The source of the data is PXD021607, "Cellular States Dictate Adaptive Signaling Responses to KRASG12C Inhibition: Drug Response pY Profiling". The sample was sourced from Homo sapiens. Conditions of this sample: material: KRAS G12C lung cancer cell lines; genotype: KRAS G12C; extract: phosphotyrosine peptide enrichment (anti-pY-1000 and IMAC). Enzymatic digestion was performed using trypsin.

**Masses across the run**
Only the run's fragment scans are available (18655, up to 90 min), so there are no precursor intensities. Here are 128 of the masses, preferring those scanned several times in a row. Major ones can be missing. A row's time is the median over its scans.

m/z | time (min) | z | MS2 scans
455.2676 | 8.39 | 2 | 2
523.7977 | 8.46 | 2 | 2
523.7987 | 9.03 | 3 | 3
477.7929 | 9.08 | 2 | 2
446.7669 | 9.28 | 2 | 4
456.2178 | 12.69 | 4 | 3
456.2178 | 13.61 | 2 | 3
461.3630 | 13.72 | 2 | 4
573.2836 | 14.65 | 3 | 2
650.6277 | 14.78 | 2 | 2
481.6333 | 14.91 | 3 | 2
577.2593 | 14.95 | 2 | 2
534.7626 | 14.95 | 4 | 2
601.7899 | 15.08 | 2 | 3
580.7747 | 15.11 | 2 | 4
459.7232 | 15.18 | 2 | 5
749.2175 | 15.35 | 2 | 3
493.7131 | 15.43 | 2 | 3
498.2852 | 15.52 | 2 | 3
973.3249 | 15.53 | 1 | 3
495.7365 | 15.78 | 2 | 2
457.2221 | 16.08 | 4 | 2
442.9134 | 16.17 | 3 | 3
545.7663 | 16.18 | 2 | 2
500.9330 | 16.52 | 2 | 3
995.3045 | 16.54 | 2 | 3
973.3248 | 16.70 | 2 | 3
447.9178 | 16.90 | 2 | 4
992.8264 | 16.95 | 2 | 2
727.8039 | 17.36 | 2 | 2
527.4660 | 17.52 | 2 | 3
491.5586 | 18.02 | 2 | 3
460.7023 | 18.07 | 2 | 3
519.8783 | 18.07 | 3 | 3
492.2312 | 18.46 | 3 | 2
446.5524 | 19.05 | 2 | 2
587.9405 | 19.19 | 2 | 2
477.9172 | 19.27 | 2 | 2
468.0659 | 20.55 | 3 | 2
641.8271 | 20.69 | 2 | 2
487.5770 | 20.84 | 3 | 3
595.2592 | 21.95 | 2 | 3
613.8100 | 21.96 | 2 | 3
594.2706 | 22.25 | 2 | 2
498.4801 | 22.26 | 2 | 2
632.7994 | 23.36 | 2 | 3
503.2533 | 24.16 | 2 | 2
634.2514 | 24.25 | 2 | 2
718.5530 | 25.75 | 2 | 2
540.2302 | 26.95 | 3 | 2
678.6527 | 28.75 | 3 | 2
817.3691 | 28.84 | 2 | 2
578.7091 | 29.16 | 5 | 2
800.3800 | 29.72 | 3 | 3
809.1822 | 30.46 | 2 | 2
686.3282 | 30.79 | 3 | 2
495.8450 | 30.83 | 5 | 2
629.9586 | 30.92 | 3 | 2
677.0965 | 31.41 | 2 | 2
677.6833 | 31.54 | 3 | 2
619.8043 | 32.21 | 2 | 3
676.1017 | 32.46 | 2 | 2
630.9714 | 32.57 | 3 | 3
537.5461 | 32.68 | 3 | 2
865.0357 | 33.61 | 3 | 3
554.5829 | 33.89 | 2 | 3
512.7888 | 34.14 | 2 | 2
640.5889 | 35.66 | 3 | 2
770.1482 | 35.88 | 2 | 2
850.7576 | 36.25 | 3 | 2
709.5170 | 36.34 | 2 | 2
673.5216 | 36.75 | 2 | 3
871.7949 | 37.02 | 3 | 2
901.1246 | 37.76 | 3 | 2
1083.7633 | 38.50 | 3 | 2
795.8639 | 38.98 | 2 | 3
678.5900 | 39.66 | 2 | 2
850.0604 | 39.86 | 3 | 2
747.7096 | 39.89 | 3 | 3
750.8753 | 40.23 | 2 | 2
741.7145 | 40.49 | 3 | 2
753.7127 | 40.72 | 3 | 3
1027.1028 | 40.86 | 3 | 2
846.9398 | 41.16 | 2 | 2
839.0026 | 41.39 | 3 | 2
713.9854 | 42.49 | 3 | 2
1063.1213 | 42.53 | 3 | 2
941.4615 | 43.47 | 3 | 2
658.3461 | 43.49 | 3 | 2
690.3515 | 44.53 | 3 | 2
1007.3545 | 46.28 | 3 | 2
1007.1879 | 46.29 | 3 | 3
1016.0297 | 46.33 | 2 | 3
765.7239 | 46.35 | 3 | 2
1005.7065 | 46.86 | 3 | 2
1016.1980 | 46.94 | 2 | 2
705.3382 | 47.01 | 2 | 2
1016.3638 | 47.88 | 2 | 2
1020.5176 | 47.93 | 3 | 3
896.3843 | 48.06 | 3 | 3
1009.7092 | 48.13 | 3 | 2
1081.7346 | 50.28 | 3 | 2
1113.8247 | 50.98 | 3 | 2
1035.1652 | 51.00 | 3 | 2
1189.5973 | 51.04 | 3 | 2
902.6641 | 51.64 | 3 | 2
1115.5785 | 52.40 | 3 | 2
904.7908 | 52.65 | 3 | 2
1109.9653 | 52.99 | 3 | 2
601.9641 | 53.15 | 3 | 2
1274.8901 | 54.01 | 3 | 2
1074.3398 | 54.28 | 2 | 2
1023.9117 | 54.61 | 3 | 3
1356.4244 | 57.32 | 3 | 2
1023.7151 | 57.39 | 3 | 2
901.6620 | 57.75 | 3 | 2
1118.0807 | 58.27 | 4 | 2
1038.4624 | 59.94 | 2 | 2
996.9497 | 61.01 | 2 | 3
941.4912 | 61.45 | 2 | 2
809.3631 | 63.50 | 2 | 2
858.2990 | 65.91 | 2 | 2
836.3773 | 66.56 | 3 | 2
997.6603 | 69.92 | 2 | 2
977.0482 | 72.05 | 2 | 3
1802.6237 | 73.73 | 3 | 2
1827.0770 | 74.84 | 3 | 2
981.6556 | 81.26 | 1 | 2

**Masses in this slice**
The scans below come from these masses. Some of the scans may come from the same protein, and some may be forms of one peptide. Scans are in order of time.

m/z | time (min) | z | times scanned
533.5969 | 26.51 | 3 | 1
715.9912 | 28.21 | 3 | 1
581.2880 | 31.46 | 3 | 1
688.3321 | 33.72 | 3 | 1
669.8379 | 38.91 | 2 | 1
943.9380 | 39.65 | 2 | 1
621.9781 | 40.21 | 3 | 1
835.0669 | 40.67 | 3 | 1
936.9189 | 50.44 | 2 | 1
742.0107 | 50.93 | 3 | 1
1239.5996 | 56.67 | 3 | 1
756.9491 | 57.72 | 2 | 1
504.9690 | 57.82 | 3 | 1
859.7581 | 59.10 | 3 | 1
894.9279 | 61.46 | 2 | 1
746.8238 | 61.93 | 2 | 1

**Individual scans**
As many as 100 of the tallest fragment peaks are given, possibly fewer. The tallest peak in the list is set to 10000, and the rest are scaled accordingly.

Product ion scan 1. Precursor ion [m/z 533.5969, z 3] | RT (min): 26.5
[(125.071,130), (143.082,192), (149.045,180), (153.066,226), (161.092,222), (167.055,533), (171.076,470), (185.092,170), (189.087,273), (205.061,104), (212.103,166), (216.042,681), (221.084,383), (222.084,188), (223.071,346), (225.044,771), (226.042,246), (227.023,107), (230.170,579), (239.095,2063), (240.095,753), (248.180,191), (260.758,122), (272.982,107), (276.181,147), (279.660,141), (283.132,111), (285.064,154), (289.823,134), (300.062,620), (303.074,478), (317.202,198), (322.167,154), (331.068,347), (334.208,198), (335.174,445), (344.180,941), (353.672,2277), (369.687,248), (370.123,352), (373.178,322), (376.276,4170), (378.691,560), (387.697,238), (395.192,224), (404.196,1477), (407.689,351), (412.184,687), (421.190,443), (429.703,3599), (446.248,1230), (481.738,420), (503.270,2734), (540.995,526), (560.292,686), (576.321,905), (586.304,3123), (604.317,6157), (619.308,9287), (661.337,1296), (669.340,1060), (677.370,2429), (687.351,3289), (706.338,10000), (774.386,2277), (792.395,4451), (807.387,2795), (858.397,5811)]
Proposed peptide: (+229.16)-SEGTTSTSY(+79.97)K(+229.16), 0.99
Marked peaks: 706.338 [y3]; 619.308 [y2]; 604.317 [b4]; 792.395 [b6]; 376.276 [y1]; 687.351 [b5-H2O]; 586.304 [b4-H2O]; 807.387 [y4]; 503.270 [b3]; 353.672 [y3 2+]; 774.386 [b6-H2O]; 404.196 [y4 2+]; 446.248 [b2]; 576.321 [a4]; 216.042 [Y(ph) immonium]; 230.170 [tag ion]; 303.074 [int. SY(+79.97)-CO]; 171.076 [int. TS-H2O]; 331.068 [int. SY(+79.97)]; 189.087 [int. TS]; 395.192 [y4-H2O 2+]; 161.092 [int. TS-CO]; 317.202 [b1]

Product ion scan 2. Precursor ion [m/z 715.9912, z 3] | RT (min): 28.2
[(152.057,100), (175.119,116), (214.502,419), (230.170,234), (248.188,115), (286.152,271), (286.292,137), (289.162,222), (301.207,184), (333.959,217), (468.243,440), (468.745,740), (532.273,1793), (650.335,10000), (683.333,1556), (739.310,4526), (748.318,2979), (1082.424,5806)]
Proposed peptide: (+229.16)-ASFDERQPY(+79.97)AHMNGGR picked at isotope +1, 0.90
Marked peaks: 650.335 [b4]; 1082.424 [y9]; 739.310 [y12-H2O 2+]; 748.318 [y12 2+]; 532.273 [b7 2+]; 468.745 [b6 2+ isotope]; 468.243 [b6 2+]; 286.152 [int. ER]; 230.170 [tag ion]; 289.162 [y3]; 301.207 [b1]; 175.119 [y1]

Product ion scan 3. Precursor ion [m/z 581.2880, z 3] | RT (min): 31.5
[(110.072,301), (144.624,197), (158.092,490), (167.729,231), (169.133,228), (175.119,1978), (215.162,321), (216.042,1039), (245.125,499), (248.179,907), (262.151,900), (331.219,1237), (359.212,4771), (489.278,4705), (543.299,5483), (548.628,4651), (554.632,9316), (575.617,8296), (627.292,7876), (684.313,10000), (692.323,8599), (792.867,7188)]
Proposed peptide: (+229.16)-EPSPVRY(+79.97)DNLSR, 0.99
Marked peaks: 684.313 [b9 2+]; 692.323 [y11 2+]; 575.617 [p-NH3 3+]; 627.292 [b8 2+]; 543.299 [b3]; 359.212 [b1]; 489.278 [y4]; 548.628 [p-H3PO4 3+]; 175.119 [y1]; 331.219 [a1]; 216.042 [Y(ph) immonium]; 262.151 [y2]; 245.125 [y2-NH3]; 158.092 [y1-NH3]

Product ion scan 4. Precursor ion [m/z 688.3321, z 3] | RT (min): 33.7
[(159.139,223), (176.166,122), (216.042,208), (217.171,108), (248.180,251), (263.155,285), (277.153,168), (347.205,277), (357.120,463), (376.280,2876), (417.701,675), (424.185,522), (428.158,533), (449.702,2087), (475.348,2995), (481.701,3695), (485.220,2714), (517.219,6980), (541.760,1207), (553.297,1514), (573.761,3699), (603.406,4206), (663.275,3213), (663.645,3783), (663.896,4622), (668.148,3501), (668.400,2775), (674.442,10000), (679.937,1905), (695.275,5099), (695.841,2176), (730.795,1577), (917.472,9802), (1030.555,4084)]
Proposed peptide: (+229.16)-EGHM(+15.99)M(+15.99)DALY(+79.97)AQVK(+229.16), 0.99
Marked peaks: 674.442 [y4]; 917.472 [y5]; 517.219 [b7 2+]; 695.275 [b9 2+]; 603.406 [y3]; 1030.555 [y6]; 573.761 [b8 2+]; 481.701 [b6 2+]; 475.348 [y2]; 376.280 [y1]; 730.795 [b10 2+]; 553.297 [b3]; 428.158 [int. ALY(+79.97)]; 424.185 [b5 2+]; 357.120 [int. LY(+79.97)]; 216.042 [Y(ph) immonium]; 277.153 [b3 2+]

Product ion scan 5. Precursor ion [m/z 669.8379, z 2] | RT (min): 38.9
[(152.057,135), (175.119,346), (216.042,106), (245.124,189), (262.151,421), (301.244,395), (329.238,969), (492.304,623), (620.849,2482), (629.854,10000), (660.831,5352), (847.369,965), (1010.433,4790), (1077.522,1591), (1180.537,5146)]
Proposed peptide: (+229.16)-VYTY(+79.97)IQSR, 0.98
Marked peaks: 660.831 [p-H2O 2+]; 1010.433 [y7]; 620.849 [p-H3PO4 2+]; 1077.522 [b6]; 329.238 [b1]; 847.369 [y6]; 492.304 [b2]; 262.151 [y2]; 301.244 [a1]; 175.119 [y1]; 245.124 [y2-NH3]; 216.042 [Y(ph) immonium]

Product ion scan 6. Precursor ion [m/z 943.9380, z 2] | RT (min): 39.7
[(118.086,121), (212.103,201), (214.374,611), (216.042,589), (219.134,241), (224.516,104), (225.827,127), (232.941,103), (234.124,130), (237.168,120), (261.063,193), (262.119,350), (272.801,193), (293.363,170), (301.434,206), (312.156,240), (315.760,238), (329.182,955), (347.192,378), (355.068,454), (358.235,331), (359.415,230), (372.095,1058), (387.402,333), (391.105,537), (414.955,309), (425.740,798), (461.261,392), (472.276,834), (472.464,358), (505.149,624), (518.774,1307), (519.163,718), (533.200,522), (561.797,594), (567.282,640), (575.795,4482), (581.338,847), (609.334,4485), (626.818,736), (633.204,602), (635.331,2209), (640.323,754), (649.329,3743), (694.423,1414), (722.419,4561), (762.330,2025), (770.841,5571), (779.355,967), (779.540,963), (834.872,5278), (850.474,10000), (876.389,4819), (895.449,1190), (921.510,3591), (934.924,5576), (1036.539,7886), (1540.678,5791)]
Proposed peptide: (+229.16)-QNHLQADNFY(+79.97)QTV, 0.99
Marked peaks: 850.474 [b5]; 1036.539 [b7]; 1540.678 [b10]; 934.924 [p-H2O 2+]; 770.841 [b10 2+]; 834.872 [b11 2+]; 876.389 [b12-H2O 2+]; 722.419 [b4]; 609.334 [b3]; 575.795 [b8 2+]; 649.329 [b9 2+]; 921.510 [b6]; 762.330 [b10-NH3 2+]; 694.423 [a4]; 518.774 [b7 2+]; 372.095 [int. Y(+79.97)Q]; 329.182 [y3-H2O]; 581.338 [a3]; 472.276 [b2]; 640.323 [b9-H2O 2+]; 519.163 [int. FY(+79.97)Q]; 567.282 [b8-NH3 2+]; 505.149 [int. NFY(+79.97)]; 633.204 [int. NFY(+79.97)Q]; 216.042 [Y(ph) immonium]; 391.105 [int. FY(+79.97)]; 461.261 [b6 2+]; 347.192 [y3]; 262.119 [int. NF]; 219.134 [y2]; 234.124 [int. NF-CO]; 118.086 [y1]

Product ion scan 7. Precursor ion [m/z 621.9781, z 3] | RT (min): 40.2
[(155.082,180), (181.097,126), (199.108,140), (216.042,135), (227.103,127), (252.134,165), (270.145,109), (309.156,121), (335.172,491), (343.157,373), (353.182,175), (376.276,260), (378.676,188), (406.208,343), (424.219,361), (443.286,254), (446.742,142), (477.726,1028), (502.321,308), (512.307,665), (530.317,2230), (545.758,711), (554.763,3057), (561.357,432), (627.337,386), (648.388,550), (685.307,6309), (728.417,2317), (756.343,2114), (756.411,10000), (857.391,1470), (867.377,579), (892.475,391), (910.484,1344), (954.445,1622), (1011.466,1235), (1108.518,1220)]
Proposed peptide: (+229.16)-GVGSPEPGPTAPY(+79.97)LGR, 0.99
Marked peaks: 756.411 [b6]; 685.307 [y5]; 554.763 [y10 2+]; 728.417 [a6]; 530.317 [b4]; 756.343 [y6]; 954.445 [y8]; 857.391 [y7]; 910.484 [b8]; 1011.466 [y9]; 1108.518 [y10]; 477.726 [y8 2+]; 545.758 [y10-H2O 2+]; 512.307 [b4-H2O]; 892.475 [b8-H2O]; 343.157 [y5 2+]; 424.219 [int. PGPTA]; 502.321 [a4]; 443.286 [b3]; 378.676 [y6 2+]; 155.082 [int. PG]; 353.182 [int. PGPT]; 252.134 [int. PGP]; 199.108 [int. PT]; 216.042 [Y(ph) immonium]; 227.103 [int. PE]; 181.097 [int. PT-H2O]; 270.145 [int. PTA]

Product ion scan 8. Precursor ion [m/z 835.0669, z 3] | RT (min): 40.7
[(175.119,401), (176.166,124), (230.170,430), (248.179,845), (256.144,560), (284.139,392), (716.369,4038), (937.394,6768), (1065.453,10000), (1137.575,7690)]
Proposed peptide: (+229.16)-TY(+79.97)SFEQPWPNARPATQSGR picked at isotope +1, 0.55
Marked peaks: 1065.453 [b6]; 1137.575 [y11-NH3]; 937.394 [b5]; 716.369 [y7]; 256.144 [int. PW-CO]; 230.170 [tag ion]; 175.119 [y1]; 284.139 [int. PW]

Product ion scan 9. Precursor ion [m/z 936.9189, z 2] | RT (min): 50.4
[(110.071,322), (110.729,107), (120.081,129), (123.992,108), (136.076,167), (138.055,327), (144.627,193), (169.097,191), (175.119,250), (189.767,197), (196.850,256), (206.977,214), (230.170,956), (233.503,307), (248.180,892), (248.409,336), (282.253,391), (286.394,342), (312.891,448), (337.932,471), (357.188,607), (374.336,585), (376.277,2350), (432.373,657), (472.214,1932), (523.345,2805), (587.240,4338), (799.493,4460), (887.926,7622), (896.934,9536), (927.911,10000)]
Proposed peptide: (+42.01)-GTRDDEY(+79.97)DYLFK(+229.16), 0.90; else (+42.01)-GTRDDEYDY(+79.97)LFK(+229.16), 0.05
Marked peaks under the best match: 927.911 [p-H2O 2+]; 887.926 [p-H3PO4 2+]; 799.493 [y4]; 587.240 [b5]; 523.345 [y2]; 376.277 [y1]; 472.214 [b4]; 230.170 [tag ion]; 357.188 [b3]; 136.076 [Y immonium]; 120.081 [F immonium]

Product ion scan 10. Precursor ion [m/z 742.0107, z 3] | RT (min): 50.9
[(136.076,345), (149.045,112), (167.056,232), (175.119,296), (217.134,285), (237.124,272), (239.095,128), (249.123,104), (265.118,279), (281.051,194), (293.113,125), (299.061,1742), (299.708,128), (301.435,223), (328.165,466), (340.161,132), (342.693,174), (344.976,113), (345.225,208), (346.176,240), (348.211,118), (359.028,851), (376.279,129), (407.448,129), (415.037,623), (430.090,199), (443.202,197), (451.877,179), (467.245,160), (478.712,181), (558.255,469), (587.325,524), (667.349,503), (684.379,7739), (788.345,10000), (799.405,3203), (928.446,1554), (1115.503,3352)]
Proposed peptide: (+229.16)-TY(+79.97)VDPFTYEDPNQAVR, 0.90
Marked peaks: 788.345 [b4]; 684.379 [y6]; 1115.503 [b7-H2O]; 799.405 [y7]; 928.446 [y8]; 587.325 [y5]; 667.349 [y6-NH3]; 328.165 [int. PFT-H2O]; 136.076 [Y immonium]; 175.119 [y1]; 265.118 [int. TY]; 237.124 [int. TY-CO]; 346.176 [int. PFT]; 345.225 [y3]; 342.693 [y6 2+]; 340.161 [int. PNQ]; 293.113 [int. YE]; 249.123 [int. FT]

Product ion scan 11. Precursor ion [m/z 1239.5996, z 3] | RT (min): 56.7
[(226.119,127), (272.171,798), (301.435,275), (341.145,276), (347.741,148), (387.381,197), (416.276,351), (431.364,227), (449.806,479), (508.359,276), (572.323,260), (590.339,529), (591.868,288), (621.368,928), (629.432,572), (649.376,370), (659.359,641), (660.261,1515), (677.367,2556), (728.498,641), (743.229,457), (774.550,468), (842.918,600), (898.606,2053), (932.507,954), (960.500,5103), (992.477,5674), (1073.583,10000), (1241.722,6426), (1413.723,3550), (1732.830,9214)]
Proposed peptide: (+229.16)-SVSSSPWLPQDGFDPSDY(+79.97)AEPMDAVVK(+229.16)PR picked at isotope +1, 0.85
Marked peaks: 1073.583 [b8]; 1732.830 [b14]; 1241.722 [y9]; 992.477 [y15 2+]; 960.500 [b7]; 1413.723 [b11]; 677.367 [b5]; 898.606 [y6]; 660.261 [int. PQDGFD]; 932.507 [a7]; 621.368 [y9 2+]; 272.171 [y2]; 728.498 [y4]; 659.359 [b5-H2O]; 842.918 [y12 2+]; 629.432 [y3]; 590.339 [b4]; 449.806 [y6 2+]; 743.229 [int. PSDY(+79.97)AE]; 649.376 [a5]; 416.276 [b2]; 341.145 [int. PQD]; 572.323 [b4-H2O]; 226.119 [int. PQ]

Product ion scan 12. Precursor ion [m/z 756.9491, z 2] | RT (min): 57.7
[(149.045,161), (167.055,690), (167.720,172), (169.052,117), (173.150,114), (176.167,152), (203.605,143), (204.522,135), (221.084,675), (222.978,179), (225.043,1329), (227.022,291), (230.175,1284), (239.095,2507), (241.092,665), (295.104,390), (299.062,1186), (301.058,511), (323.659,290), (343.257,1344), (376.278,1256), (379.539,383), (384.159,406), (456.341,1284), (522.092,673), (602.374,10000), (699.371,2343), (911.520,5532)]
Proposed peptide: (+229.16)-LIY(+79.97)LVPEK(+229.16), 0.95
Marked peaks: 602.374 [y3]; 911.520 [b5]; 699.371 [b3]; 343.257 [b1]; 456.341 [b2]; 376.278 [y1]

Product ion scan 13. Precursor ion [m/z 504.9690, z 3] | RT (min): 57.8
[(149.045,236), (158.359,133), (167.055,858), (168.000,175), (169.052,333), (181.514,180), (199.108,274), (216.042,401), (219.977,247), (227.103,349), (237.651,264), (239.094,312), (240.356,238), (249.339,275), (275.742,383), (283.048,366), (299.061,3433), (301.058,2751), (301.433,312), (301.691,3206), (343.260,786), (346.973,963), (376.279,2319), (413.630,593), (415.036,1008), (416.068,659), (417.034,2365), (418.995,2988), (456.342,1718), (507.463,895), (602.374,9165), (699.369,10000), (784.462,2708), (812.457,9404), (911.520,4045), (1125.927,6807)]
Same neutral mass as scan 12, in a different charge state and at about the same time. Shared peaks include scan 12's b1, b2, b3, b5, y1 and y3.
Proposed peptide: (+229.16)-LIY(+79.97)LVPEK(+229.16), 0.98
Marked peaks: 699.369 [b3]; 812.457 [b4]; 602.374 [y3]; 911.520 [b5]; 301.691 [y3 2+]; 784.462 [a4]; 376.279 [y1]; 456.342 [b2]; 343.260 [b1]; 216.042 [Y(ph) immonium]; 227.103 [int. PE]; 199.108 [int. PE-CO]

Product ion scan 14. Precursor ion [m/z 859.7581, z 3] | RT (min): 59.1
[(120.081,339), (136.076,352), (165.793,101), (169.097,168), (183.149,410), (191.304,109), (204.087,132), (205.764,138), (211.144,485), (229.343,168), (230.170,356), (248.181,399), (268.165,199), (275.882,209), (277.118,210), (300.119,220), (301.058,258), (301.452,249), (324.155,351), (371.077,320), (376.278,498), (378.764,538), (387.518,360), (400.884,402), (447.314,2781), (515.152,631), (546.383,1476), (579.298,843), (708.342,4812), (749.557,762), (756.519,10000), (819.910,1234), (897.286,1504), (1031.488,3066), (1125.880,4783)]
Proposed peptide: (+229.16)-FSDEPPEVY(+79.97)GDFEPLVAK(+229.16), 0.90
Marked peaks: 756.519 [y5]; 708.342 [b4]; 1031.488 [b7]; 447.314 [y2]; 546.383 [y3]; 579.298 [b3]; 515.152 [int. VY(+79.97)GD]; 378.764 [y5 2+]; 376.278 [y1]; 211.144 [int. PL]; 183.149 [int. PL-CO]; 230.170 [tag ion]; 136.076 [Y immonium]; 324.155 [int. EPP]; 120.081 [F immonium]; 301.058 [int. Y(+79.97)G]; 277.118 [int. FE]

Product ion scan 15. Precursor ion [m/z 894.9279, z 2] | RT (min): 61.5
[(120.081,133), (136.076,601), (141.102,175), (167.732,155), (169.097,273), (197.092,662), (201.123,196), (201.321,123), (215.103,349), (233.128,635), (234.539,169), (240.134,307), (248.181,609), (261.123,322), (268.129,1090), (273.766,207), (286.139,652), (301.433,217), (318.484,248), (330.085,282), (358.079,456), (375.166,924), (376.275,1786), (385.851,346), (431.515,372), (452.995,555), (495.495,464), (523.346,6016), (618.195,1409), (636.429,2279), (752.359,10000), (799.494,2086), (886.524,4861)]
Proposed peptide: (+42.01)-ATAPY(+79.97)NYSYIFK(+229.16), 0.75; else (+42.01)-ATAPYNY(+79.97)SYIFK(+229.16), 0.20
Marked peaks under the best match: 752.359 [y9 2+]; 523.346 [y2]; 886.524 [y5]; 636.429 [y3]; 799.494 [y4]; 376.275 [y1]; 618.195 [int. PY(+79.97)NY]; 268.129 [b3-H2O]; 197.092 [b2-H2O]; 286.139 [b3]; 136.076 [Y immonium]; 358.079 [int. Y(+79.97)N]; 215.103 [b2]; 330.085 [int. Y(+79.97)N-CO]; 169.097 [int. AP]; 141.102 [int. AP-CO]; 120.081 [F immonium]

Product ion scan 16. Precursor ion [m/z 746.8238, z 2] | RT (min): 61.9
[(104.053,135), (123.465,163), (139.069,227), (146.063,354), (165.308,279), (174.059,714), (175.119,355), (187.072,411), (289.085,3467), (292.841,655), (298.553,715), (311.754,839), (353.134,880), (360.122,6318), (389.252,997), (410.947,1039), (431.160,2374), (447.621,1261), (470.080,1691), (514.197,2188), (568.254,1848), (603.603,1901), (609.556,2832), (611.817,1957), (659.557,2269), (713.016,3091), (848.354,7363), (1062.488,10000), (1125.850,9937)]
Proposed peptide: (+42.01)-MDAATLTY(+79.97)DTLR, 0.98
Marked peaks: 1062.488 [y8]; 848.354 [y6]; 360.122 [b3]; 289.085 [b2]; 431.160 [b4]; 514.197 [b5-H2O]; 389.252 [y3]; 174.059 [b1]; 187.072 [int. DA]; 175.119 [y1]; 146.063 [a1]; 104.053 [M immonium]

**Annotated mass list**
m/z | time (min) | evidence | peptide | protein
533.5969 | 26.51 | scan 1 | (+229.16)-SEGTTSTSY(+79.97)K(+229.16) | ZDHHC5
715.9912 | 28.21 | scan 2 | (+229.16)-ASFDERQPY(+79.97)AHMNGGR picked at isotope +1 | IGF1R
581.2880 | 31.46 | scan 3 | (+229.16)-EPSPVRY(+79.97)DNLSR | ZDHHC5 (or a close relative)
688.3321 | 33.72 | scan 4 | (+229.16)-EGHM(+15.99)M(+15.99)DALY(+79.97)AQVK(+229.16) | PARD3
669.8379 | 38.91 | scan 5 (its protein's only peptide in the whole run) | (+229.16)-VYTY(+79.97)IQSR | DYRK2 (or a close relative) (rests on one peptide)
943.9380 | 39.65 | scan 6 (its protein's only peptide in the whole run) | (+229.16)-QNHLQADNFY(+79.97)QTV | CRIM1 (rests on one peptide)
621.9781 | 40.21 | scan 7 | (+229.16)-GVGSPEPGPTAPY(+79.97)LGR | ZDHHC5
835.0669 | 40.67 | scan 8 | (+229.16)-TY(+79.97)SFEQPWPNARPATQSGR picked at isotope +1 (uncertain) | PARD3, if the peptide is right
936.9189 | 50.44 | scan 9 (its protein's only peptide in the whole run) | (+42.01)-GTRDDEY(+79.97)DYLFK(+229.16) (site uncertain) | RAB11B (or a close relative) (rests on one peptide)
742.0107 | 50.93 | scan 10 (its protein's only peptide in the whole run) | (+229.16)-TY(+79.97)VDPFTYEDPNQAVR | EPHA4 (rests on one peptide)
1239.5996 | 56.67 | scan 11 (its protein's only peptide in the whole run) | (+229.16)-SVSSSPWLPQDGFDPSDY(+79.97)AEPMDAVVK(+229.16)PR picked at isotope +1 | ARHGAP35 (rests on one peptide)
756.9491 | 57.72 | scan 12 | (+229.16)-LIY(+79.97)LVPEK(+229.16) | ITSN2
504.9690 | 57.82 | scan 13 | (+229.16)-LIY(+79.97)LVPEK(+229.16) | ITSN2
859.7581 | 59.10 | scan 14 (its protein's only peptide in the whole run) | (+229.16)-FSDEPPEVY(+79.97)GDFEPLVAK(+229.16) | TOR1AIP1 (rests on one peptide)
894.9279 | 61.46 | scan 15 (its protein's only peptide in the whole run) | (+42.01)-ATAPY(+79.97)NYSYIFK(+229.16) (site uncertain) | RAB14 (rests on one peptide)
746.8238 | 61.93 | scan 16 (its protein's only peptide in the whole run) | (+42.01)-MDAATLTY(+79.97)DTLR | ATG4B (rests on one peptide)

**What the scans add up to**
- Scans 1, 3 and 7: 3 peptides of Palmitoyltransferase ZDHHC5 (ZDHHC5, Q9C0B5). These scans cover residues 448-457, 527-538 and 618-633 of its 715 residues. 1 of the peptides could also come from a close relative.